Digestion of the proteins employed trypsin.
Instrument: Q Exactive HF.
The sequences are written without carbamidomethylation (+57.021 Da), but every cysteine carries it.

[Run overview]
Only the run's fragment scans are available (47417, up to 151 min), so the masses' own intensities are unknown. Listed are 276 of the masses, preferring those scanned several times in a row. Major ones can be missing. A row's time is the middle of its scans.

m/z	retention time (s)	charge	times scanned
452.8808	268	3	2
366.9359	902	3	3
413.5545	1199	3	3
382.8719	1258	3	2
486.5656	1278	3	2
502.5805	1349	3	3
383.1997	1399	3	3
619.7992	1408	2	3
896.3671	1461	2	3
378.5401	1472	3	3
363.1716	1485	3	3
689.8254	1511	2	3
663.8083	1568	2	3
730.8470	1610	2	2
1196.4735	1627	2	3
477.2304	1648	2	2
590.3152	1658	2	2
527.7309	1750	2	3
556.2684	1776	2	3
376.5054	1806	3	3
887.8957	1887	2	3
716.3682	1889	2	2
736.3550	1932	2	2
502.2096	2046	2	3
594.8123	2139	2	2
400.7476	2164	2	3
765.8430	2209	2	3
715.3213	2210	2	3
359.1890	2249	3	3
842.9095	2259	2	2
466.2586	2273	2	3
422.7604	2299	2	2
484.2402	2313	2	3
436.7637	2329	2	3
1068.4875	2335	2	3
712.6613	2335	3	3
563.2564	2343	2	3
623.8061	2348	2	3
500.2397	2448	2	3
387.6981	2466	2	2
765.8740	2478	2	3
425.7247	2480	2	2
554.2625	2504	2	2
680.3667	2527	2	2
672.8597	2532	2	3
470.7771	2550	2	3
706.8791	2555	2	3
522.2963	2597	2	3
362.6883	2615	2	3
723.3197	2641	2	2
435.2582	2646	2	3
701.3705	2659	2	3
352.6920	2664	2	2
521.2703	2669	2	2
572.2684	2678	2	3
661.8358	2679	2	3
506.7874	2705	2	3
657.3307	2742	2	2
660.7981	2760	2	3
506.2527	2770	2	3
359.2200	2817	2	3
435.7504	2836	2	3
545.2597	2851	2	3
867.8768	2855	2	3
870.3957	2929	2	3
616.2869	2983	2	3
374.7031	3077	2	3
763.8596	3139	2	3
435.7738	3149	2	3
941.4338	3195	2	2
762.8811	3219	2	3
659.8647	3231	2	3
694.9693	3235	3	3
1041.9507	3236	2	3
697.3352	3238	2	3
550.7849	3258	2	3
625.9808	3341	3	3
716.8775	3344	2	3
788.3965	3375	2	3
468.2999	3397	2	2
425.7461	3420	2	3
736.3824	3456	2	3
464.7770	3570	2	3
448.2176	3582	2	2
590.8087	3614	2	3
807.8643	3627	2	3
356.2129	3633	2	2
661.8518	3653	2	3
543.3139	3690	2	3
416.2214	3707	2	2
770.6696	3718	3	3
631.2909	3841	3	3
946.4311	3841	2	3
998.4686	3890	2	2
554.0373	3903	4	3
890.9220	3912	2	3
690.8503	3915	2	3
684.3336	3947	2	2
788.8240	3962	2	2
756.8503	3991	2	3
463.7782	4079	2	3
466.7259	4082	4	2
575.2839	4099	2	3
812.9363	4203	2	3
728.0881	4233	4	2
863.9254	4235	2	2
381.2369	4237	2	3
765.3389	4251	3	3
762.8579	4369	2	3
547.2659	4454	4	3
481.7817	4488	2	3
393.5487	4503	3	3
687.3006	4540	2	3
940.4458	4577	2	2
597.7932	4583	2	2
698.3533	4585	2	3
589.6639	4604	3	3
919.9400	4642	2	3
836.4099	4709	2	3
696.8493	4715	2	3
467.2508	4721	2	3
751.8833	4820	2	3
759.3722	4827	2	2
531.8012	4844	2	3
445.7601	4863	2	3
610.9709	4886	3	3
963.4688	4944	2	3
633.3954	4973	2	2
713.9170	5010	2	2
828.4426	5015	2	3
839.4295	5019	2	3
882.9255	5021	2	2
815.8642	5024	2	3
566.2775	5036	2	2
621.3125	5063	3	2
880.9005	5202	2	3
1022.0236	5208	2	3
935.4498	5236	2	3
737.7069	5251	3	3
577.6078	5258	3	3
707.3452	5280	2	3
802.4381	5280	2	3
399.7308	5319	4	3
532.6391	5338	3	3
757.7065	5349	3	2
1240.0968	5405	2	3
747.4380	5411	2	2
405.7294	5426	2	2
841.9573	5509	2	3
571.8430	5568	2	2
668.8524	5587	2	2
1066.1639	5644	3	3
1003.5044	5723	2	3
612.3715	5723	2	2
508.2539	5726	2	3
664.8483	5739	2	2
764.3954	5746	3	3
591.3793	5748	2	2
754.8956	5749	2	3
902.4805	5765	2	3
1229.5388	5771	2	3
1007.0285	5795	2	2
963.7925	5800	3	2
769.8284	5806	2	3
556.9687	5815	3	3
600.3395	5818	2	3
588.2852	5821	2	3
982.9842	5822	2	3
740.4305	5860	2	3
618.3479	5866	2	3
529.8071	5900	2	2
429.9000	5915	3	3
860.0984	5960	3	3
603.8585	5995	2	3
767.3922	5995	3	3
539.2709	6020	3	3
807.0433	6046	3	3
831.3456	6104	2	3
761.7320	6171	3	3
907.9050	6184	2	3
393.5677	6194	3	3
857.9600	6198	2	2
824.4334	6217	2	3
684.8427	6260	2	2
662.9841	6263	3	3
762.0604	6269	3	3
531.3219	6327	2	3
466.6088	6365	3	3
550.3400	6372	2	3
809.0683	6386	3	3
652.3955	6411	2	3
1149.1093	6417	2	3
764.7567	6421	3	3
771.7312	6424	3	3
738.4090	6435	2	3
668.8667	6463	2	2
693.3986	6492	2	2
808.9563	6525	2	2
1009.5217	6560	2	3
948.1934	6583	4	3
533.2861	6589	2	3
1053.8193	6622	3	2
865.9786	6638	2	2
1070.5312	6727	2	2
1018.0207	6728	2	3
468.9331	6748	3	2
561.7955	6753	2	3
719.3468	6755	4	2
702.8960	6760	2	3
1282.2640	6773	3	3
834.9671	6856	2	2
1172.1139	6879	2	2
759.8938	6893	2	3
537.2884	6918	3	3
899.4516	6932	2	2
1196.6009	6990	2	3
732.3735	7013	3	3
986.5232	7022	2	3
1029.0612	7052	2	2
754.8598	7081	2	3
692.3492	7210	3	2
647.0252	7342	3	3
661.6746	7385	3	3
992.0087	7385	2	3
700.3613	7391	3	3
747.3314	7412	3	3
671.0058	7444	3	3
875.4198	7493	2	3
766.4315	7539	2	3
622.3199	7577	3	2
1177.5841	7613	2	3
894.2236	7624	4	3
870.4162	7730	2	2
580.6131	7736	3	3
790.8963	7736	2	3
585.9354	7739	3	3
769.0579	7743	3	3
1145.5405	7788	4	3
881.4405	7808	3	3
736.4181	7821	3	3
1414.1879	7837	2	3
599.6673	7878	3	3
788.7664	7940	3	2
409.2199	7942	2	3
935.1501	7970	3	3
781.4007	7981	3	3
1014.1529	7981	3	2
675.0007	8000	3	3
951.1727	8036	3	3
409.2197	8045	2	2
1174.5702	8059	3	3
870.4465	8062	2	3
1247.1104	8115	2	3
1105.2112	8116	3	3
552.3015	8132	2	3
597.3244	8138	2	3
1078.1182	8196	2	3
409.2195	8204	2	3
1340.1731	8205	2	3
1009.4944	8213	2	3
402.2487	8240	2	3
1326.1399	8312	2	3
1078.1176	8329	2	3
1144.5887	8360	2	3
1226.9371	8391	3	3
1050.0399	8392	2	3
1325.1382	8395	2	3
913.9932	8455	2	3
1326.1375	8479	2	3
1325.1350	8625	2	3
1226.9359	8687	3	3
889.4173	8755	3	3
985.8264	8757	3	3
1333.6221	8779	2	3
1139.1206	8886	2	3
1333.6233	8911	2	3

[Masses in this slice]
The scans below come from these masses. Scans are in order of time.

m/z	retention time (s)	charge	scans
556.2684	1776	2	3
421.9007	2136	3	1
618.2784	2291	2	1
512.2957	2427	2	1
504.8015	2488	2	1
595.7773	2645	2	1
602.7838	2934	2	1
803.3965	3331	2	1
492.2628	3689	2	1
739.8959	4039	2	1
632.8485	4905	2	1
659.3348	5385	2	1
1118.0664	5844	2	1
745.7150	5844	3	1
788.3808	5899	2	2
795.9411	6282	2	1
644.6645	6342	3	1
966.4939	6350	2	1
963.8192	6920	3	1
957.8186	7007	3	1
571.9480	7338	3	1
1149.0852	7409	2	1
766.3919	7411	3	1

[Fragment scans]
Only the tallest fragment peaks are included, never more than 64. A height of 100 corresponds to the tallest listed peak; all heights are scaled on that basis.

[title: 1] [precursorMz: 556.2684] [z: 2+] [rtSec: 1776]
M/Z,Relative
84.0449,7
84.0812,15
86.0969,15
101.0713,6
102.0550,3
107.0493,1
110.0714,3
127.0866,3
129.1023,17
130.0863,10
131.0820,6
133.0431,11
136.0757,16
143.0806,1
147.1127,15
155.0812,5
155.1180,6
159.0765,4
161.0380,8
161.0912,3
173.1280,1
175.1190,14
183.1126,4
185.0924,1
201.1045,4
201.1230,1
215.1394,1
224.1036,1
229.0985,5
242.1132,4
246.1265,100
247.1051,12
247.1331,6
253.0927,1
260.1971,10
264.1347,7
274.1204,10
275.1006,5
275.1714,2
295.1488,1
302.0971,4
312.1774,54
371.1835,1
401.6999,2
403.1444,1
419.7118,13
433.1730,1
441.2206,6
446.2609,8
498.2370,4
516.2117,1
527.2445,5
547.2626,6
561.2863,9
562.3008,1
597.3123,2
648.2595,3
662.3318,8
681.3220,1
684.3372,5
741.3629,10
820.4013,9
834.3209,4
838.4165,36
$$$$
Peak annotations:
86.0969 → L/I immonium
110.0714 → H immonium
127.0866 → int. PG-CO
133.0431 → a(1)+
155.0812 → int. PG
175.1190 → y(1)+
224.1036 → int. PGS-H2O
242.1132 → int. PGS
246.1265 → a(2)+
253.0927 → int. DH
274.1204 → b(2)+
295.1488 → y(2)-NH3+
312.1774 → y(2)+
371.1835 → y(7)++
419.7118 → y(8)++
498.2370 → y(4)+
527.2445 → int. PGSVAD
547.2626 → parent-H2O++
597.3123 → y(5)+
684.3372 → y(6)+
741.3629 → y(7)+
820.4013 → y(8)-H2O+
838.4165 → y(8)+
Candidates:
  CIPGSVADHR: confident, 99%

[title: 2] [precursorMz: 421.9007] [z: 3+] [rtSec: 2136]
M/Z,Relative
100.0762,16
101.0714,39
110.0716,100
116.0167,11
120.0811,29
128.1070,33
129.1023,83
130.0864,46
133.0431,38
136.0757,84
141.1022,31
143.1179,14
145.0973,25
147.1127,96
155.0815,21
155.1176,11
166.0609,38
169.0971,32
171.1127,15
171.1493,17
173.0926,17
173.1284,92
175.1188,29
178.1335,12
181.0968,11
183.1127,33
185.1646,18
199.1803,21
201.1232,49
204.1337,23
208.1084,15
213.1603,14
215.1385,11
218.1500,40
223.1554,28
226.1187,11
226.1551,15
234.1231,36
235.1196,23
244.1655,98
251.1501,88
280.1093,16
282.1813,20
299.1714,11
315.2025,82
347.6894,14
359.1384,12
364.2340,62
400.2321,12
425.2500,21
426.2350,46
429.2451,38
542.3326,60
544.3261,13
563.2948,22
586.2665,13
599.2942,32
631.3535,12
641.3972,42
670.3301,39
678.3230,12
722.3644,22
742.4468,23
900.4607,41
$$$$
Peak annotations:
101.0714 → Q immonium
110.0716 → H immonium
129.1023 → y(1)-H2O+
130.0864 → y(1)-NH3+
133.0431 → C(cam) immonium
147.1127 → y(1)+
199.1803 → a(2)+
201.1232 → y(2)-NH3+
218.1500 → y(2)+
315.2025 → y(3)+
359.1384 → int. PTC
364.2340 → b(3)+
425.2500 → y(4)-H2O+
426.2350 → y(4)-NH3+
542.3326 → y(5)+
544.3261 → b(5)-H2O+
586.2665 → int. PTCVQ
722.3644 → b(6)+
900.4607 → y(8)+
Candidates:
  ILHPTCVQPAK: probable, 95%
  IHLPTCVQPAK: unlikely, 5%
The peaks leave doubt about the order of one residue pair.

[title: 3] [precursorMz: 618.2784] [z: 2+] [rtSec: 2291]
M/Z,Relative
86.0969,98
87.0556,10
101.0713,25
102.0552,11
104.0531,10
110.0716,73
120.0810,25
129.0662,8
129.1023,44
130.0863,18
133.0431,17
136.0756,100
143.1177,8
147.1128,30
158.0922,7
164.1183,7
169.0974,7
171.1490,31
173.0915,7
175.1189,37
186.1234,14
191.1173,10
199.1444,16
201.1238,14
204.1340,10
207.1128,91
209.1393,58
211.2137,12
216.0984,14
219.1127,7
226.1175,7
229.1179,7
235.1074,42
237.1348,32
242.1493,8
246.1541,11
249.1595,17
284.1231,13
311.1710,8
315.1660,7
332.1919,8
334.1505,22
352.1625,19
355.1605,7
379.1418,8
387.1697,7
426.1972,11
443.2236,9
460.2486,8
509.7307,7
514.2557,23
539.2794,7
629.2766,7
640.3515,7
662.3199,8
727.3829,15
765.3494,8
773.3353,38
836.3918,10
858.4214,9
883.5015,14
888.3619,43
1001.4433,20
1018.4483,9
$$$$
Peak annotations:
86.0969 → L/I immonium
104.0531 → M immonium
110.0716 → H immonium
136.0756 → Y immonium
158.0922 → y(1)-NH3+
175.1189 → y(1)+
201.1238 → int. LD-CO
207.1128 → a(2)+
229.1179 → int. LD
235.1074 → b(2)+
246.1541 → y(2)+
387.1697 → y(7)++
514.2557 → y(4)+
629.2766 → y(5)+
773.3353 → y(7)+
888.3619 → y(8)+
1001.4433 → y(9)+
Candidates:
  AYLDGSDMHAR: confident, 99%
Looks chimeric with: HVDPAAAIQQGK, charge 2, m/z 617.83; its peaks: y(1)+ 147.1128, y(2)+ 204.1340, b(2)+ 237.1348, y(3)+ 332.1919, b(3)+ 352.1625, y(4)+ 460.2486, b(7)+ 662.3199, y(9)+ 883.5015

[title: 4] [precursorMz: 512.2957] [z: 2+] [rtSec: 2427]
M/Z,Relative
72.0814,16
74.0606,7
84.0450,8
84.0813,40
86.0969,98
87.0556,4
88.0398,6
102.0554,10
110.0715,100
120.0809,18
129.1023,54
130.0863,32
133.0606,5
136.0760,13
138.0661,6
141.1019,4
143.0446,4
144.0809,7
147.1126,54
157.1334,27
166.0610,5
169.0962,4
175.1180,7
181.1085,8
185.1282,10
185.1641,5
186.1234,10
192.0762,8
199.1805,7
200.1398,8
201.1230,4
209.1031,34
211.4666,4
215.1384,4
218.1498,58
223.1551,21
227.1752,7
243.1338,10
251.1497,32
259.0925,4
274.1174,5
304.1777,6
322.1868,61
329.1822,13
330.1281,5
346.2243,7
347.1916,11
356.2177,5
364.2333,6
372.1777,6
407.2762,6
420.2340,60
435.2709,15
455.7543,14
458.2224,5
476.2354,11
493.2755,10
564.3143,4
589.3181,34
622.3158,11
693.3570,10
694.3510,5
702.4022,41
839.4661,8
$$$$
Peak annotations:
84.0450 → E-H2O immonium
84.0813 → K-NH3 immonium
86.0969 → L/I immonium
102.0554 → E immonium
110.0715 → H immonium
129.1023 → y(1)-H2O+
130.0863 → y(1)-NH3+
147.1126 → y(1)+
157.1334 → a(2)+
181.1085 → int. AH-CO
185.1282 → b(2)+
199.1805 → int. LL-CO
200.1398 → y(2)-H2O+
201.1230 → y(2)-NH3+
209.1031 → int. AH
215.1384 → int. LE-CO
218.1498 → y(2)+
223.1551 → int. HL-CO
227.1752 → int. LL
243.1338 → int. LE
251.1497 → int. HL
259.0925 → int. EE
304.1777 → b(3)-H2O+
322.1868 → b(3)+
329.1822 → y(3)-H2O+
330.1281 → int. EEA
347.1916 → y(3)+
356.2177 → int. LLE
364.2333 → int. HLL
372.1777 → int. LEE
407.2762 → a(4)+
420.2340 → y(7)++
435.2709 → b(4)+
455.7543 → y(8)++
458.2224 → y(4)-H2O+
476.2354 → y(4)+
493.2755 → int. HLLE
589.3181 → y(5)+
702.4022 → y(6)+
839.4661 → y(7)+
Candidates:
  IAHLLEEAK: confident, 99%

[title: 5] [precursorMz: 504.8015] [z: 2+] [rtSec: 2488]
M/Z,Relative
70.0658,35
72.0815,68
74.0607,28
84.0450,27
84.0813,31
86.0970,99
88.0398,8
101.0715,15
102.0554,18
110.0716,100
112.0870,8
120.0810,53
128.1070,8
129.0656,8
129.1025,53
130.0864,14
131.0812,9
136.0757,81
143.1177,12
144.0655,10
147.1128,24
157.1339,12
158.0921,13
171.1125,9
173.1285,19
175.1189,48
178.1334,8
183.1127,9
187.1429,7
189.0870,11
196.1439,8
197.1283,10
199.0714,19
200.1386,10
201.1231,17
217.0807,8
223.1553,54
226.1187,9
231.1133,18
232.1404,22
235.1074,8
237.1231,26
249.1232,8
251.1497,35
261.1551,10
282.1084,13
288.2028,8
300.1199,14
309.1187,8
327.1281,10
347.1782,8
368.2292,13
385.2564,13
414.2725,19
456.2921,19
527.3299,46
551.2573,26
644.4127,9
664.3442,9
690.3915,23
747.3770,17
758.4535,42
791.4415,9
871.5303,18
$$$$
Peak annotations:
72.0815 → V immonium
74.0607 → T immonium
86.0970 → L/I immonium
110.0716 → H immonium
112.0870 → R-NH3 immonium
158.0921 → y(1)-NH3+
175.1189 → y(1)+
223.1553 → a(2)+
232.1404 → y(2)+
251.1497 → b(2)+
347.1782 → b(3)-H2O+
644.4127 → y(6)+
758.4535 → y(7)+
871.5303 → y(8)+
Candidates:
  HLNTVVLGR: confident, 99%

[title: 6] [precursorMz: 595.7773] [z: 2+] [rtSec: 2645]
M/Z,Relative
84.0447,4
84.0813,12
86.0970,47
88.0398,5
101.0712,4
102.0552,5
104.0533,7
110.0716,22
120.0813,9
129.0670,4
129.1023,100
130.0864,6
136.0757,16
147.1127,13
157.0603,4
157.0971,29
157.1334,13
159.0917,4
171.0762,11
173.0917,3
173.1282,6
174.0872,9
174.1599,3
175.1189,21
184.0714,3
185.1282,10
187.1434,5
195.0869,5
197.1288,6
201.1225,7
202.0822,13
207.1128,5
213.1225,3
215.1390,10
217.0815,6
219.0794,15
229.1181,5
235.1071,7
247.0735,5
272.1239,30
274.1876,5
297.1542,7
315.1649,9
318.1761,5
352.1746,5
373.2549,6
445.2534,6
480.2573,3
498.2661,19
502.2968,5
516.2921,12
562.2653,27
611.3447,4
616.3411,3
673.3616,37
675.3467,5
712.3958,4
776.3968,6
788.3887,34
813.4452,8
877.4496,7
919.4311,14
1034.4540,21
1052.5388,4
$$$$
Peak annotations:
84.0447 → E-H2O immonium
88.0398 → D immonium
102.0552 → E immonium
104.0533 → M immonium
129.1023 → a(2)+
157.0971 → b(2)+
175.1189 → y(1)+
201.1225 → int. EV-CO
219.0794 → int. DM-CO
229.1181 → int. EV
247.0735 → int. DM
272.1239 → b(3)+
274.1876 → y(2)+
373.2549 → y(3)+
502.2968 → y(4)+
616.3411 → y(5)+
673.3616 → y(6)+
788.3887 → y(7)+
919.4311 → y(8)+
1034.4540 → y(9)+
Candidates:
  GVDMDGNEVVR: confident, 99%

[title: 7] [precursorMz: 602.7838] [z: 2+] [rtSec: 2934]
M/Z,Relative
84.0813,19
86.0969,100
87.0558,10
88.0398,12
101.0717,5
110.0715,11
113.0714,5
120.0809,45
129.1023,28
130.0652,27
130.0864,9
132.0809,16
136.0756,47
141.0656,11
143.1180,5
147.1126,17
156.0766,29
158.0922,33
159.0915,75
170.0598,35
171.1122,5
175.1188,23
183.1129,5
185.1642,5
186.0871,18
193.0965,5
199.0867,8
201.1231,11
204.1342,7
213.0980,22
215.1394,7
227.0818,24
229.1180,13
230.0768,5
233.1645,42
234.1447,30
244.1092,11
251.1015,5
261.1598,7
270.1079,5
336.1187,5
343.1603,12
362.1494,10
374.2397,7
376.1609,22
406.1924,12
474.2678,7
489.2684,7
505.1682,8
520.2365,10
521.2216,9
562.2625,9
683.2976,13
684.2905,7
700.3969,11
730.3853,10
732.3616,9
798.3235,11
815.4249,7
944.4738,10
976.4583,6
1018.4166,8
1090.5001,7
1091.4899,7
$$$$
Peak annotations:
86.0969 → L/I immonium
87.0558 → a(1)+
88.0398 → D immonium
110.0715 → H immonium
136.0756 → Y immonium
156.0766 → y(1)+
158.0922 → a(2)+
186.0871 → b(2)+
213.0980 → y(2)+
270.1079 → b(3)-NH3+
376.1609 → y(3)+
562.2625 → y(5)+
732.3616 → y(7)+
Candidates:
  NATDAGLSVYGH: probable, 90%

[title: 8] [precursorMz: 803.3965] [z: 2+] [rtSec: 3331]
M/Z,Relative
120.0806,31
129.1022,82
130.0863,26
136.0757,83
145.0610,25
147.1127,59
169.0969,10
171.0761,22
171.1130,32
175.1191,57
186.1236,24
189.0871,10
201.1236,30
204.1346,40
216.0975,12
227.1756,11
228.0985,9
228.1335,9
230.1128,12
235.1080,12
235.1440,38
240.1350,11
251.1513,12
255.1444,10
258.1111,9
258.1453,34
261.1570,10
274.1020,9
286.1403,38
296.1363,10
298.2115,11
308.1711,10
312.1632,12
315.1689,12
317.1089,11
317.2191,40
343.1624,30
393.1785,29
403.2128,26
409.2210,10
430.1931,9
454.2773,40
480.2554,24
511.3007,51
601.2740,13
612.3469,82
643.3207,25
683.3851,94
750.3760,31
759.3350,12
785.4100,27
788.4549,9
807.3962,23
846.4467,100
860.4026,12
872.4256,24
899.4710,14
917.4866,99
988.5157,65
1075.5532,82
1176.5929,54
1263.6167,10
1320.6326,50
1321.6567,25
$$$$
Peak annotations:
129.1022 → y(1)-H2O+
130.0863 → y(1)-NH3+
136.0757 → Y immonium
145.0610 → a(2)+
147.1127 → y(1)+
171.0761 → int. ST-H2O
171.1130 → int. IG
186.1236 → y(2)-H2O+
189.0871 → int. ST
204.1346 → y(2)+
230.1128 → int. SAA
235.1080 → int. AY
251.1513 → int. HL
258.1453 → a(3)+
286.1403 → b(3)+
296.1363 → int. TGH
308.1711 → int. GHL
315.1689 → a(4)+
317.2191 → y(3)+
343.1624 → b(4)+
393.1785 → int. SAAY
409.2210 → int. TGHL
430.1931 → b(5)+
454.2773 → y(4)+
511.3007 → y(5)+
612.3469 → y(6)+
683.3851 → y(7)+
846.4467 → y(8)+
899.4710 → y(9)-H2O+
917.4866 → y(9)+
988.5157 → y(10)+
1075.5532 → y(11)+
1176.5929 → y(12)+
1263.6167 → y(13)+
Candidates:
  GDIGSTSAAYATGHLGK: confident, 99%

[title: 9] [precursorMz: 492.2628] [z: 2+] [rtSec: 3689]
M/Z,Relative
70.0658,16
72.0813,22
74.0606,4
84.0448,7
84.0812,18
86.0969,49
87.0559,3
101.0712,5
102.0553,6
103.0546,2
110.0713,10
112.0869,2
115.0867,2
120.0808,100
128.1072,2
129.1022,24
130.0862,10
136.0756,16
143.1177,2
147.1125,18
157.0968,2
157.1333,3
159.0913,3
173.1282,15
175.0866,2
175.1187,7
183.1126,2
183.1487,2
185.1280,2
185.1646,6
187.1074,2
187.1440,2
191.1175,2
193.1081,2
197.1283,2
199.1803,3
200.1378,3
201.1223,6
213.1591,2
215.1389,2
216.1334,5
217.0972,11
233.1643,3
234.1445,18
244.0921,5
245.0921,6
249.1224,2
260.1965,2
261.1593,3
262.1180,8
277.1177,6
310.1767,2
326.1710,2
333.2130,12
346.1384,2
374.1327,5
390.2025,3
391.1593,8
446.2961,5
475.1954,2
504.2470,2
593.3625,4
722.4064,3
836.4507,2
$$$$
Peak annotations:
84.0448 → Q-NH3 immonium
84.0812 → K-NH3 immonium
86.0969 → L/I immonium
101.0712 → a(1)+
120.0808 → F immonium
129.1022 → y(1)-H2O+
130.0862 → y(1)-NH3+
136.0756 → Y immonium
147.1125 → y(1)+
244.0921 → b(2)+
260.1965 → y(2)+
374.1327 → b(3)-NH3+
391.1593 → b(3)+
593.3625 → y(5)+
Candidates:
  QDFYGILK: possible, 45%

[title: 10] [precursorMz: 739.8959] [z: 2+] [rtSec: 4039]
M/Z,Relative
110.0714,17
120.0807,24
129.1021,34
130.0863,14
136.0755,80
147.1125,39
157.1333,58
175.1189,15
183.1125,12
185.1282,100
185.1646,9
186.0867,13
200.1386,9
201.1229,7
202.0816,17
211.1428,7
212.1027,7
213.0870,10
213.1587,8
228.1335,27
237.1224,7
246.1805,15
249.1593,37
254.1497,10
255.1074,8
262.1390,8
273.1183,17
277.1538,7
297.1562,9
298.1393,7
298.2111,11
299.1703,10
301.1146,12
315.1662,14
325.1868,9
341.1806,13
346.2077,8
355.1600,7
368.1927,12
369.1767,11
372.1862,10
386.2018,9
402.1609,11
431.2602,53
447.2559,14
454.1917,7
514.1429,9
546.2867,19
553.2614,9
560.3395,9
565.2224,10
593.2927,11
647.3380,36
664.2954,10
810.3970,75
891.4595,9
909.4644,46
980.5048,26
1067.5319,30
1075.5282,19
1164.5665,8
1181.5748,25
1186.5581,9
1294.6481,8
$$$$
Peak annotations:
129.1021 → y(1)-H2O+
130.0863 → y(1)-NH3+
136.0755 → Y immonium
147.1125 → y(1)+
157.1333 → a(2)+
185.1282 → b(2)+
186.0867 → int. GQ
200.1386 → int. LN-CO
202.0816 → int. NS
228.1335 → int. LN
246.1805 → y(2)+
255.1074 → int. NSA-H2O
273.1183 → int. NSA
297.1562 → int. LNS-H2O
298.2111 → b(3)+
299.1703 → int. ALN
301.1146 → int. DGQ
315.1662 → int. LNS
372.1862 → int. NSAV
386.2018 → int. ALNS
402.1609 → int. TDGQ
431.2602 → y(4)+
546.2867 → y(5)+
647.3380 → y(6)+
810.3970 → y(7)+
891.4595 → y(8)-H2O+
909.4644 → y(8)+
980.5048 → y(9)+
1067.5319 → y(10)+
1181.5748 → y(11)+
Candidates:
  LALNSAVYTDGQVK: confident, 99%

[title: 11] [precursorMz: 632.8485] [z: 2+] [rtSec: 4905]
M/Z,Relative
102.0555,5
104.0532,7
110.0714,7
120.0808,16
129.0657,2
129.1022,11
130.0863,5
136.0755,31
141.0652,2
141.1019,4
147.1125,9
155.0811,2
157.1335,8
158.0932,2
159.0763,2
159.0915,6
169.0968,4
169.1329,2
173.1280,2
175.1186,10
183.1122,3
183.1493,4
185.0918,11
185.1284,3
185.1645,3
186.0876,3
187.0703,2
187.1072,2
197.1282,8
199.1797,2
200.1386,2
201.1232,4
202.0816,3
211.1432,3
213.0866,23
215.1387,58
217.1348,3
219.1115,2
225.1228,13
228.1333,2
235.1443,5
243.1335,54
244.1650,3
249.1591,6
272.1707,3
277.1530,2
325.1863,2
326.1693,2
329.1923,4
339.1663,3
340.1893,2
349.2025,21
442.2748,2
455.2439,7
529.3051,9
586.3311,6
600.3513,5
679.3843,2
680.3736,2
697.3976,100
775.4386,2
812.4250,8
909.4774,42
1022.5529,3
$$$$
Peak annotations:
102.0555 → a(1)+
141.0652 → int. AS-H2O
141.1019 → int. PA-CO
155.0811 → int. GP
158.0932 → y(1)-NH3+
159.0763 → int. AS
169.0968 → int. PA
173.1280 → int. SL-CO
175.1186 → y(1)+
183.1122 → int. SL-H2O
183.1493 → int. LP-CO
185.0918 → int. PD-CO
201.1232 → int. SL
211.1432 → int. LP
213.0866 → int. PD
215.1387 → a(2)+
225.1228 → b(2)-H2O+
243.1335 → b(2)+
272.1707 → y(2)+
326.1693 → int. LPD
329.1923 → y(3)+
349.2025 → y(7)++
442.2748 → y(4)+
455.2439 → y(9)++
529.3051 → y(5)+
600.3513 → y(6)+
679.3843 → y(7)-H2O+
680.3736 → y(7)-NH3+
697.3976 → y(7)+
812.4250 → y(8)+
909.4774 → y(9)+
1022.5529 → y(10)+
Candidates:
  ELLPDPASLGPR: confident, 99%

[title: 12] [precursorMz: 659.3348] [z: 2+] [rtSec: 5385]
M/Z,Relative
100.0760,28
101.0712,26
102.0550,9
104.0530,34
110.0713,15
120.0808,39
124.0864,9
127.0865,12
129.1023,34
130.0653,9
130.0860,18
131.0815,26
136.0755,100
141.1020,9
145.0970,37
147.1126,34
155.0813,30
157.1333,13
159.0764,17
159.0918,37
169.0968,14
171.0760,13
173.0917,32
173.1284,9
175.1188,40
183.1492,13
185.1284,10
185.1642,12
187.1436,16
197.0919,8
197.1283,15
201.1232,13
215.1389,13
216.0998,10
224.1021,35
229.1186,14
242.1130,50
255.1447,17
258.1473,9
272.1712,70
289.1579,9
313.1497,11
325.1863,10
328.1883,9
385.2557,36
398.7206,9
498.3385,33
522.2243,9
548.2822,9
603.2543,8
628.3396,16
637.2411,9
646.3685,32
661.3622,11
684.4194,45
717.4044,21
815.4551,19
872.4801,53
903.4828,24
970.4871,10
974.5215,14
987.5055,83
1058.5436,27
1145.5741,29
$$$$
Peak annotations:
104.0530 → M immonium
131.0815 → int. SA-CO
145.0970 → a(2)+
155.0813 → b(2)-H2O+
159.0764 → int. SA
159.0918 → W immonium
173.0917 → b(2)+
175.1188 → y(1)+
242.1130 → b(3)-H2O+
255.1447 → y(2)-NH3+
272.1712 → y(2)+
313.1497 → b(4)-H2O+
385.2557 → y(3)+
498.3385 → y(4)+
684.4194 → y(5)+
815.4551 → y(6)+
872.4801 → y(7)+
970.4871 → y(8)-NH3+
987.5055 → y(8)+
1058.5436 → y(9)+
1145.5741 → y(10)+
Candidates:
  ATSAN(+0.98)GMWLLPR: confident, 99%

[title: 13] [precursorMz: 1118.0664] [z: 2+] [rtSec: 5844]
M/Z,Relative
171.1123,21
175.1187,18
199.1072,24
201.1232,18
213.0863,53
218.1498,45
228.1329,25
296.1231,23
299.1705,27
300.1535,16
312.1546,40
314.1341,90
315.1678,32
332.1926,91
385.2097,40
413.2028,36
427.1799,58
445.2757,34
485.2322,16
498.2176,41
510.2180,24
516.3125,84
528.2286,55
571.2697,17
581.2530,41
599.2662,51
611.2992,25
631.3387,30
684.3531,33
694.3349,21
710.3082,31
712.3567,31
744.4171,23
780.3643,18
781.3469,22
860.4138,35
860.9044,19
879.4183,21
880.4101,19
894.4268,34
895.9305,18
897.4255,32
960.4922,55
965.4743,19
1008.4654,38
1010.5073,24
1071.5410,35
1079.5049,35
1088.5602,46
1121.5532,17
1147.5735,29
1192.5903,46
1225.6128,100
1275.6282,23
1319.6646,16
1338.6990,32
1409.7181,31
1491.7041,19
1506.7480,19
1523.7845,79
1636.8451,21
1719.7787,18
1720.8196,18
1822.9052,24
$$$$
Peak annotations:
171.1123 → a(2)+
199.1072 → b(2)+
201.1232 → y(2)-NH3+
213.0863 → int. PD
218.1498 → y(2)+
228.1329 → int. IN
296.1231 → b(3)-H2O+
299.1705 → int. AIN
300.1535 → int. DAI
312.1546 → int. PDV
314.1341 → b(3)+
315.1678 → y(3)-NH3+
332.1926 → y(3)+
385.2097 → a(4)+
413.2028 → b(4)+
427.1799 → int. PDVD
445.2757 → y(4)+
498.2176 → int. PDVDA
510.2180 → b(5)-H2O+
516.3125 → y(5)+
528.2286 → b(5)+
571.2697 → a(6)+
581.2530 → b(6)-H2O+
599.2662 → b(6)+
611.2992 → int. PDVDAI
631.3387 → y(6)+
684.3531 → a(7)+
694.3349 → b(7)-H2O+
712.3567 → b(7)+
744.4171 → y(7)+
860.4138 → b(16)++
879.4183 → b(9)-H2O+
880.4101 → b(9)-NH3+
895.9305 → b(17)++
897.4255 → b(9)+
960.4922 → y(9)+
1010.5073 → b(10)+
1071.5410 → y(10)-NH3+
1088.5602 → y(10)+
1147.5735 → b(11)+
1225.6128 → y(11)+
1275.6282 → b(12)+
1338.6990 → y(12)+
1491.7041 → b(14)+
1506.7480 → y(14)-NH3+
1523.7845 → y(14)+
1636.8451 → y(15)+
Candidates:
  TPDVDAINALHQSELDALNAK: confident, 99%

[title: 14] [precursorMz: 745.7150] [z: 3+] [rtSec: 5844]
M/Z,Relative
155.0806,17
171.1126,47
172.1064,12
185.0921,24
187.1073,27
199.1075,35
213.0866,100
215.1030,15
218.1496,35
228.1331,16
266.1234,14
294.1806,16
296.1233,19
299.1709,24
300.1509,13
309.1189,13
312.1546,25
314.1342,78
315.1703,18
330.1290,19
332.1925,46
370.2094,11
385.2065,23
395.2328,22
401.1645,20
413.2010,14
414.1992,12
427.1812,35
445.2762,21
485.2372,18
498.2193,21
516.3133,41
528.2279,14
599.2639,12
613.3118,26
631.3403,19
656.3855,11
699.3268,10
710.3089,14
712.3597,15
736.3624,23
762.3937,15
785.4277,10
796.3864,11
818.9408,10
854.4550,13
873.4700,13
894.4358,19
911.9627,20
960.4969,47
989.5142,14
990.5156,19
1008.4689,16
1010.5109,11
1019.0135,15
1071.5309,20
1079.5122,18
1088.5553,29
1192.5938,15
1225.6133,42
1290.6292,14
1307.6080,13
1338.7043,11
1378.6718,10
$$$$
Same neutral mass as scan 13, in a different charge state and at about the same time. Shared peaks include that scan's y(3)+, y(4)+, y(5)+, y(6)+, y(9)+, y(10)+, y(11)+ and y(12)+.
Peak annotations:
171.1126 → a(2)+
185.0921 → int. PD-CO
187.1073 → int. DV-CO
199.1075 → b(2)+
213.0866 → int. PD
215.1030 → int. DV
218.1496 → y(2)+
228.1331 → int. IN
266.1234 → int. HQ
296.1233 → b(3)-H2O+
299.1709 → int. AIN
312.1546 → int. PDV
314.1342 → b(3)+
330.1290 → int. DVD
332.1925 → y(3)+
370.2094 → int. AINA
385.2065 → a(4)+
401.1645 → int. DVDA
413.2010 → b(4)+
414.1992 → int. DAIN
427.1812 → int. PDVD
445.2762 → y(4)+
498.2193 → int. PDVDA
516.3133 → y(5)+
528.2279 → b(5)+
599.2639 → b(6)+
613.3118 → y(11)++
631.3403 → y(6)+
762.3937 → y(14)++
818.9408 → y(15)++
854.4550 → y(16)++
873.4700 → y(8)+
911.9627 → y(17)++
960.4969 → y(9)+
1010.5109 → b(10)+
1019.0135 → y(19)++
1071.5309 → y(10)-NH3+
1088.5553 → y(10)+
1225.6133 → y(11)+
1338.7043 → y(12)+
Candidates:
  TPDVDAINALHQSELDALNAK: confident, 99%

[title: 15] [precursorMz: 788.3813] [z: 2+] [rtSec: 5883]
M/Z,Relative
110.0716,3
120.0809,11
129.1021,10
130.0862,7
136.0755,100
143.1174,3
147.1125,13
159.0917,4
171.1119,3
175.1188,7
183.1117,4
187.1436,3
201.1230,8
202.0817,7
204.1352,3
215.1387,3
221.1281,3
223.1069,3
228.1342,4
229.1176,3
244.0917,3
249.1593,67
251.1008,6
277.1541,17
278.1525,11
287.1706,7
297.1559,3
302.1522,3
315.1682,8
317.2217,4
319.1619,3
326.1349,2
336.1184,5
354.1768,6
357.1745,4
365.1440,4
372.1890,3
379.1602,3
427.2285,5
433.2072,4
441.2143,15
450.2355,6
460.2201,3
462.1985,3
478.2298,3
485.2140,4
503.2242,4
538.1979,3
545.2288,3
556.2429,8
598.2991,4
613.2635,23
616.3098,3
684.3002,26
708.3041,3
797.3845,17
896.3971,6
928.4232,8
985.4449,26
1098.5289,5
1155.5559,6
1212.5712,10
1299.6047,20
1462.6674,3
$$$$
Peak annotations:
129.1021 → y(1)-H2O+
130.0862 → y(1)-NH3+
136.0755 → Y immonium
143.1174 → int. GL-CO
147.1125 → y(1)+
171.1119 → int. GL
202.0817 → int. SGG
223.1069 → int. YS-CO
228.1342 → int. GGL
244.0917 → int. AGD
249.1593 → a(2)+
251.1008 → int. YS
277.1541 → b(2)+
278.1525 → y(2)+
302.1522 → int. LGM
315.1682 → int. SGGL
336.1184 → int. GDY
357.1745 → int. LAGD
365.1440 → int. YSGG
441.2143 → y(3)+
450.2355 → a(5)+
460.2201 → b(5)-H2O+
478.2298 → b(5)+
556.2429 → y(4)+
613.2635 → y(5)+
684.3002 → y(6)+
797.3845 → y(7)+
928.4232 → y(8)+
985.4449 → y(9)+
1098.5289 → y(10)+
1155.5559 → y(11)+
1212.5712 → y(12)+
1299.6047 → y(13)+
1462.6674 → y(14)+
Candidates:
  IYSGGLGMLAGDYMK: confident, 99%

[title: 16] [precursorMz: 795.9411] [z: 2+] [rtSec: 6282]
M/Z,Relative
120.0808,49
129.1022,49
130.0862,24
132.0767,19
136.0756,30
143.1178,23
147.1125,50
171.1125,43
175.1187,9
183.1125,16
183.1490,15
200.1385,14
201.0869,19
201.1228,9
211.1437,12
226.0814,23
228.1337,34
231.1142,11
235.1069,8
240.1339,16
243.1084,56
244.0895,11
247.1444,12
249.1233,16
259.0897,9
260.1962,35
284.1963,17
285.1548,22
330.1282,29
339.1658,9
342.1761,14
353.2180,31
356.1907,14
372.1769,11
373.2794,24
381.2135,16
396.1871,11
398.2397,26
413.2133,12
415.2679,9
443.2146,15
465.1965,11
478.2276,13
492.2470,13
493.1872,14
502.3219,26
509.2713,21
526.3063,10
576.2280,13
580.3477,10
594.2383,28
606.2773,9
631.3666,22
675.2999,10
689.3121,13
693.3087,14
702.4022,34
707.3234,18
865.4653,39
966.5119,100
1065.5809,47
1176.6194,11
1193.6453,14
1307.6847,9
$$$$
Peak annotations:
129.1022 → y(1)-H2O+
130.0862 → y(1)-NH3+
136.0756 → Y immonium
143.1178 → a(2)+
147.1125 → y(1)+
171.1125 → b(2)+
183.1125 → int. VT-H2O
200.1385 → int. LN-CO
201.0869 → int. AE
201.1228 → int. VT
228.1337 → int. LN
235.1069 → int. YA
243.1084 → int. NQ
259.0897 → int. EE
260.1962 → y(2)+
284.1963 → b(3)+
285.1548 → int. GLN
330.1282 → int. AEE
342.1761 → int. NQV
356.1907 → int. LNQ
372.1769 → int. EEI
373.2794 → y(3)+
381.2135 → b(4)-NH3+
398.2397 → b(4)+
413.2133 → int. GLNQ
443.2146 → int. AEEI
465.1965 → int. TYAE
492.2470 → int. QVTY
502.3219 → y(4)+
509.2713 → b(5)-NH3+
631.3666 → y(5)+
702.4022 → y(6)+
865.4653 → y(7)+
966.5119 → y(8)+
1065.5809 → y(9)+
1176.6194 → y(10)-NH3+
1193.6453 → y(10)+
1307.6847 → y(11)+
Candidates:
  LGLNQVTYAEEILK: confident, 99%

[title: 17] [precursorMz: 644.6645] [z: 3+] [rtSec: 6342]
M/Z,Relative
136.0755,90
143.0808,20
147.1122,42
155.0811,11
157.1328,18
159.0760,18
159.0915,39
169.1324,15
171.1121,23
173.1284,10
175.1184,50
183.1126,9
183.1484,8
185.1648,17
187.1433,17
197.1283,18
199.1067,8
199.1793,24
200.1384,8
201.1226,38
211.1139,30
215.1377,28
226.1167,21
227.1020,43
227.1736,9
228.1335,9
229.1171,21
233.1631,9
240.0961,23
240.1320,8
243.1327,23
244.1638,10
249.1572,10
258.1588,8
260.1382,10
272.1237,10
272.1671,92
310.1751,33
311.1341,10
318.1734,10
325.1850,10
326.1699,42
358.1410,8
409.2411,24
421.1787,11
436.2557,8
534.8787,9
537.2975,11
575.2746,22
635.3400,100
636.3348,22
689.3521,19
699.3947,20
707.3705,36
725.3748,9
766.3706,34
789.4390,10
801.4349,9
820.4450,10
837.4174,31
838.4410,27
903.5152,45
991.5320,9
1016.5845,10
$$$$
Peak annotations:
136.0755 → Y immonium
147.1122 → y(1)+
171.1121 → a(2)+
199.1067 → b(2)+
310.1751 → y(2)+
318.1734 → y(5)++
326.1699 → int. PEV
358.1410 → int. MPE
409.2411 → y(3)+
436.2557 → int. PQPI
537.2975 → b(5)+
635.3400 → y(5)+
689.3521 → y(12)-H2O++
707.3705 → b(7)-H2O+
725.3748 → b(7)+
766.3706 → y(6)+
820.4450 → b(8)-H2O+
837.4174 → y(7)+
Candidates:
  TPQPISTLEQAMPEVYK: confident, 99%

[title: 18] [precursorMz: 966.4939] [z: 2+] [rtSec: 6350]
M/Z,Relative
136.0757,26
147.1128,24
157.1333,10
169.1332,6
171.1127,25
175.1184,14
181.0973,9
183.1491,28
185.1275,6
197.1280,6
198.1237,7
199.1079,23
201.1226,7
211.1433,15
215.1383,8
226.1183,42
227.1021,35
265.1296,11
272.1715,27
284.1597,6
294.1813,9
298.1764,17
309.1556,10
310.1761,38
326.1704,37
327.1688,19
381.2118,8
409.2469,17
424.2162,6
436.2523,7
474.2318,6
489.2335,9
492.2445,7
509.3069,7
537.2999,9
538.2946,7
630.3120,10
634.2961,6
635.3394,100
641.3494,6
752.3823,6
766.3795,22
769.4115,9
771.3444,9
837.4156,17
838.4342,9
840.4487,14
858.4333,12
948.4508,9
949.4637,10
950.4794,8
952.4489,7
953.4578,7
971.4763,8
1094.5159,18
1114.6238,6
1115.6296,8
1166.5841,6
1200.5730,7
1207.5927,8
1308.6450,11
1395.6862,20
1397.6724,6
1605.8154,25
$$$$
The same neutral mass as scan 17, in a different charge state and at about the same time. Recurring here: that scan's b(2)+, b(5)+, y(1)+, y(2)+, y(3)+, y(5)+, y(6)+ and y(7)+.
Peak annotations:
136.0757 → Y immonium
147.1128 → y(1)+
171.1127 → a(2)+
181.0973 → b(2)-H2O+
183.1491 → int. PI-CO
197.1280 → int. TL-H2O
198.1237 → int. PQ-CO
199.1079 → b(2)+
201.1226 → int. IS
211.1433 → int. PI
215.1383 → int. TL
226.1183 → int. PQ
227.1021 → int. PE
298.1764 → int. PIS
309.1556 → b(3)-H2O+
310.1761 → y(2)+
326.1704 → int. PEV
327.1688 → b(3)+
409.2469 → y(3)+
424.2162 → b(4)+
436.2523 → int. PQPI
474.2318 → y(8)-H2O++
489.2335 → int. PEVY
509.3069 → a(5)+
537.2999 → b(5)+
538.2946 → y(4)+
635.3394 → y(5)+
641.3494 → int. PISTLE
766.3795 → y(6)+
837.4156 → y(7)+
858.4333 → y(15)-H2O++
948.4508 → y(8)-NH3+
950.4794 → b(9)-NH3+
1094.5159 → y(9)+
1166.5841 → b(11)+
1207.5927 → y(10)+
1308.6450 → y(11)+
1395.6862 → y(12)+
1605.8154 → y(14)+
Candidates:
  TPQPISTLEQAMPEVYK: confident, 99%

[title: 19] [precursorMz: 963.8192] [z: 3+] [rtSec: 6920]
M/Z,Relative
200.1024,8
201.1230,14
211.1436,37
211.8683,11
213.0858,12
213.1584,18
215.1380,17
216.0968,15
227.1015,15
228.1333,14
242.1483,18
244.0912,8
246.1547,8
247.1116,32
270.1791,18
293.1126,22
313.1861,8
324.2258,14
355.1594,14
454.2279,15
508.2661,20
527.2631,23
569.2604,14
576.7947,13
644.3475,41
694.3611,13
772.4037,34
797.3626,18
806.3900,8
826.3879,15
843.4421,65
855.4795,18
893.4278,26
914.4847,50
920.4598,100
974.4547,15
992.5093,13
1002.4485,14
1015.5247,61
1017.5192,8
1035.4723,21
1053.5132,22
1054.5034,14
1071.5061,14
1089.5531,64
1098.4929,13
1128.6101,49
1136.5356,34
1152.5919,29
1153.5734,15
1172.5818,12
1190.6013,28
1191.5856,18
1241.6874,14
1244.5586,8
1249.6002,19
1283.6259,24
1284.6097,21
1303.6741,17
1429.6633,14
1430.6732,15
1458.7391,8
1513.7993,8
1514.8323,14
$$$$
Peak annotations: no assignments
Candidates: no peptide assigned

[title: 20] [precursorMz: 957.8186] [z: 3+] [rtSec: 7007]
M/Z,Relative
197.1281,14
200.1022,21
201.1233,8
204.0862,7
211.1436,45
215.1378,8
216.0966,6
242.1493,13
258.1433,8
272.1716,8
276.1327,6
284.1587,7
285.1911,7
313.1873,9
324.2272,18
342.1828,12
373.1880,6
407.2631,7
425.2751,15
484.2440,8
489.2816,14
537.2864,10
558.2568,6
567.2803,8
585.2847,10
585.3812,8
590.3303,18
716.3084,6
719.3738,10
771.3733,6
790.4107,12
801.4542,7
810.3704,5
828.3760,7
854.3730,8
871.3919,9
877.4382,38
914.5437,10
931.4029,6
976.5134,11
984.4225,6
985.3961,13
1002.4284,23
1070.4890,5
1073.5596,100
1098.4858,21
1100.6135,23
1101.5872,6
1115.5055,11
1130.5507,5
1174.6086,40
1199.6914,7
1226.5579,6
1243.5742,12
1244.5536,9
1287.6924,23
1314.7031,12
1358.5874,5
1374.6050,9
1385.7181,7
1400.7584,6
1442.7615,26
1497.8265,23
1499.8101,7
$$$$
Peak annotations:
197.1281 → int. PV
200.1022 → b(3)+
201.1233 → int. LS
211.1436 → int. PI
215.1378 → int. IT
216.0966 → int. SQ
242.1493 → int. LQ
258.1433 → int. VSA
284.1587 → int. PVS
285.1911 → y(3)-H2O+
313.1873 → b(4)+
324.2272 → int. PII
342.1828 → int. MPI
373.1880 → int. MLQ
425.2751 → int. PIIT
489.2816 → y(4)+
537.2864 → y(10)++
585.2847 → int. PVSAET
590.3303 → y(5)+
719.3738 → y(6)+
790.4107 → y(7)+
854.3730 → b(9)-NH3+
871.3919 → b(9)+
877.4382 → y(8)+
976.5134 → y(9)+
984.4225 → b(10)-H2O+
985.3961 → b(10)-NH3+
1002.4284 → b(10)+
1073.5596 → y(10)+
1098.4858 → b(11)-NH3+
1115.5055 → b(11)+
1174.6086 → y(11)+
1226.5579 → b(12)-NH3+
1243.5742 → b(12)+
1287.6924 → y(12)+
1374.6050 → b(13)+
1400.7584 → y(13)+
1497.8265 → y(14)+
Candidates:
  GAALSQNDNMLQMPIITPVSAETWGVK: confident, 99%

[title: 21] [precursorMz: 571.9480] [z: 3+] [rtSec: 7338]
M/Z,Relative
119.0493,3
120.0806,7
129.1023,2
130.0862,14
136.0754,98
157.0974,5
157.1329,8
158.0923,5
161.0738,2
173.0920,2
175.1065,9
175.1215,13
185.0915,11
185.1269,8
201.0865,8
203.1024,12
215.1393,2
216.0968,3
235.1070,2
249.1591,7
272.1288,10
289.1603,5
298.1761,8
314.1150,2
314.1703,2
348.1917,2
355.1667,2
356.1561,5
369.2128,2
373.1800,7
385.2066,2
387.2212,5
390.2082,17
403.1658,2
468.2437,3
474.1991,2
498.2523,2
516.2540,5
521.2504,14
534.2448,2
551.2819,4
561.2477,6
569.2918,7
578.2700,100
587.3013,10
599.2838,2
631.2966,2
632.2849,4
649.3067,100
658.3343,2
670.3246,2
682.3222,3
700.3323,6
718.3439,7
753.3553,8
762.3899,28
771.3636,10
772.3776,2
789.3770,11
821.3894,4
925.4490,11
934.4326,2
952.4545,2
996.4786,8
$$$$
Peak annotations:
136.0754 → Y immonium
157.1329 → int. LA-CO
158.0923 → y(1)-NH3+
173.0920 → int. AE-CO
175.1065 → a(2)+
175.1215 → y(1)+
185.0915 → b(2)-H2O+
185.1269 → int. LA
201.0865 → int. AE
203.1024 → b(2)+
215.1393 → int. TL
216.0968 → int. TN
235.1070 → int. AY
289.1603 → y(2)+
298.1761 → b(3)-H2O+
314.1703 → int. LAE
348.1917 → int. AYL
369.2128 → b(4)-H2O+
373.1800 → y(3)-NH3+
385.2066 → int. LAEA
387.2212 → b(4)+
390.2082 → y(3)+
403.1658 → int. AEAM
498.2523 → b(5)-H2O+
521.2504 → y(4)+
561.2477 → y(5)-NH3+
569.2918 → b(6)-H2O+
578.2700 → y(5)+
587.3013 → b(6)+
631.2966 → y(6)-H2O+
632.2849 → y(6)-NH3+
649.3067 → y(6)+
700.3323 → b(7)-H2O+
718.3439 → b(7)+
762.3899 → y(7)+
771.3636 → b(8)-H2O+
789.3770 → b(8)+
925.4490 → y(8)+
934.4326 → b(9)-H2O+
952.4545 → b(9)+
996.4786 → y(9)+
Candidates:
  TTLAEAMAYLAGMTNR: confident, 99%

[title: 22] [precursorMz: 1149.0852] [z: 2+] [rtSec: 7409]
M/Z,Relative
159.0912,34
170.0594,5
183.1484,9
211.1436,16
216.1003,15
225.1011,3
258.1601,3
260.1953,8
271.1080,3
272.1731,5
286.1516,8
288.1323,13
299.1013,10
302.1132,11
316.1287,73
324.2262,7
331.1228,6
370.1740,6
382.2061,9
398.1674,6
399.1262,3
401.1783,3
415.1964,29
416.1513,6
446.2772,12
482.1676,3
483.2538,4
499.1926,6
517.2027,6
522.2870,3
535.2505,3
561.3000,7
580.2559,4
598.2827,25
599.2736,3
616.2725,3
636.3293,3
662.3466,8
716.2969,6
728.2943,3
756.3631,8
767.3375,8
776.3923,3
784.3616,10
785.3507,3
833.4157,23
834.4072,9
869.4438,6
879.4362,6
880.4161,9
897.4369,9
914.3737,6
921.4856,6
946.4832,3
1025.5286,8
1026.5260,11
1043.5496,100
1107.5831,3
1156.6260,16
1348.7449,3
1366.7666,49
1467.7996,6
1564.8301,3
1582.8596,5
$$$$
Peak annotations:
159.0912 → W immonium
183.1484 → int. PL-CO
211.1436 → int. PL
258.1601 → int. VW-CO
260.1953 → y(2)+
286.1516 → int. VW
288.1323 → a(2)+
302.1132 → int. WD
316.1287 → b(2)+
324.2262 → int. PLL
331.1228 → int. DNT
382.2061 → int. PLGN
401.1783 → int. VWD
415.1964 → b(3)+
416.1513 → int. WDN
446.2772 → y(3)+
483.2538 → int. PLGNT
517.2027 → int. WDNT
522.2870 → y(9)++
561.3000 → y(4)+
598.2827 → int. PLGNTD
662.3466 → y(5)+
716.2969 → b(5)+
776.3923 → y(6)+
833.4157 → y(7)+
914.3737 → b(7)-NH3+
946.4832 → y(8)+
1025.5286 → y(9)-H2O+
1026.5260 → y(9)-NH3+
1043.5496 → y(9)+
1156.6260 → y(10)+
1348.7449 → y(12)-H2O+
1366.7666 → y(12)+
1467.7996 → y(13)+
1564.8301 → y(14)-NH3+
Candidates:
  WEVWDNTPLLPLGNTDWLK: confident, 99%

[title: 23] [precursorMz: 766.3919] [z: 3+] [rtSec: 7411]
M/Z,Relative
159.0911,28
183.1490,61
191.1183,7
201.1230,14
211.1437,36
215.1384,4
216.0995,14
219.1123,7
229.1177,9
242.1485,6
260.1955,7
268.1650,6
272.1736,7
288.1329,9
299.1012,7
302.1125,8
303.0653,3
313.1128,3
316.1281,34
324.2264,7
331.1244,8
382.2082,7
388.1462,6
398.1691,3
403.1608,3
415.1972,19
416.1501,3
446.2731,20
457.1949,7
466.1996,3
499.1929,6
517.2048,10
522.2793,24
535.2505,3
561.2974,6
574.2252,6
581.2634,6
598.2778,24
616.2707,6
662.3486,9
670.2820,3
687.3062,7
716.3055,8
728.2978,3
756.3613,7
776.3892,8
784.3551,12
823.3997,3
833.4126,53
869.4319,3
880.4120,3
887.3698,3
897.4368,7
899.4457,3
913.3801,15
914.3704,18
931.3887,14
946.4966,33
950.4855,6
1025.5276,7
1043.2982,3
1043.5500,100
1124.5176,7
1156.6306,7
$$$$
Same neutral mass as scan 22, at another charge and at about the same time. The peaks in common include scan 22's y(4)+, y(5)+, y(6)+, y(7)+, y(8)+, y(9)+, y(9)++ and y(10)+.
Peak annotations:
159.0911 → W immonium
183.1490 → int. PL-CO
201.1230 → int. EV-CO
211.1437 → int. PL
216.0995 → int. NT
229.1177 → int. EV
260.1955 → y(2)+
268.1650 → int. PLG
288.1329 → a(2)+
302.1125 → int. WD
313.1128 → int. DNT-H2O
316.1281 → b(2)+
324.2264 → int. PLL
331.1244 → int. DNT
382.2082 → int. PLGN
388.1462 → int. GNTD
403.1608 → int. TDW
415.1972 → b(3)+
446.2731 → y(3)+
517.2048 → int. WDNT
522.2793 → y(9)++
561.2974 → y(4)+
598.2778 → int. PLGNTD
662.3486 → y(5)+
716.3055 → b(5)+
776.3892 → y(6)+
833.4126 → y(7)+
913.3801 → b(7)-H2O+
914.3704 → b(7)-NH3+
931.3887 → b(7)+
946.4966 → y(8)+
1025.5276 → y(9)-H2O+
1043.5500 → y(9)+
1156.6306 → y(10)+
Candidates:
  WEVWDNTPLLPLGNTDWLK: confident, 99%

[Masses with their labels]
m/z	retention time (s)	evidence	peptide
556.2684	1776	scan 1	CIPGSVADHR
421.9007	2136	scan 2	ILHPTCVQPAK
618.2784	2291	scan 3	AYLDGSDMHAR
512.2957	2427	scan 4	IAHLLEEAK
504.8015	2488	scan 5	HLNTVVLGR
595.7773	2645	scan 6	GVDMDGNEVVR
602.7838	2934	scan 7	NATDAGLSVYGH
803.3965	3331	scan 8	GDIGSTSAAYATGHLGK
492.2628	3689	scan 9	QDFYGILK (only a guess)
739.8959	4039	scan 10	LALNSAVYTDGQVK
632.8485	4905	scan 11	ELLPDPASLGPR
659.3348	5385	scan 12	ATSAN(+0.98)GMWLLPR
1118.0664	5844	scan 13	TPDVDAINALHQSELDALNAK
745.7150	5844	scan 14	TPDVDAINALHQSELDALNAK
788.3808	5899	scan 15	IYSGGLGMLAGDYMK
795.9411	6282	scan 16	LGLNQVTYAEEILK
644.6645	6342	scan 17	TPQPISTLEQAMPEVYK
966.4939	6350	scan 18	TPQPISTLEQAMPEVYK
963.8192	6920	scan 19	unassigned
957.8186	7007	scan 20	GAALSQNDNMLQMPIITPVSAETWGVK
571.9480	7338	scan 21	TTLAEAMAYLAGMTNR
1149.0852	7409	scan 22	WEVWDNTPLLPLGNTDWLK
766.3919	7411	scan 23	WEVWDNTPLLPLGNTDWLK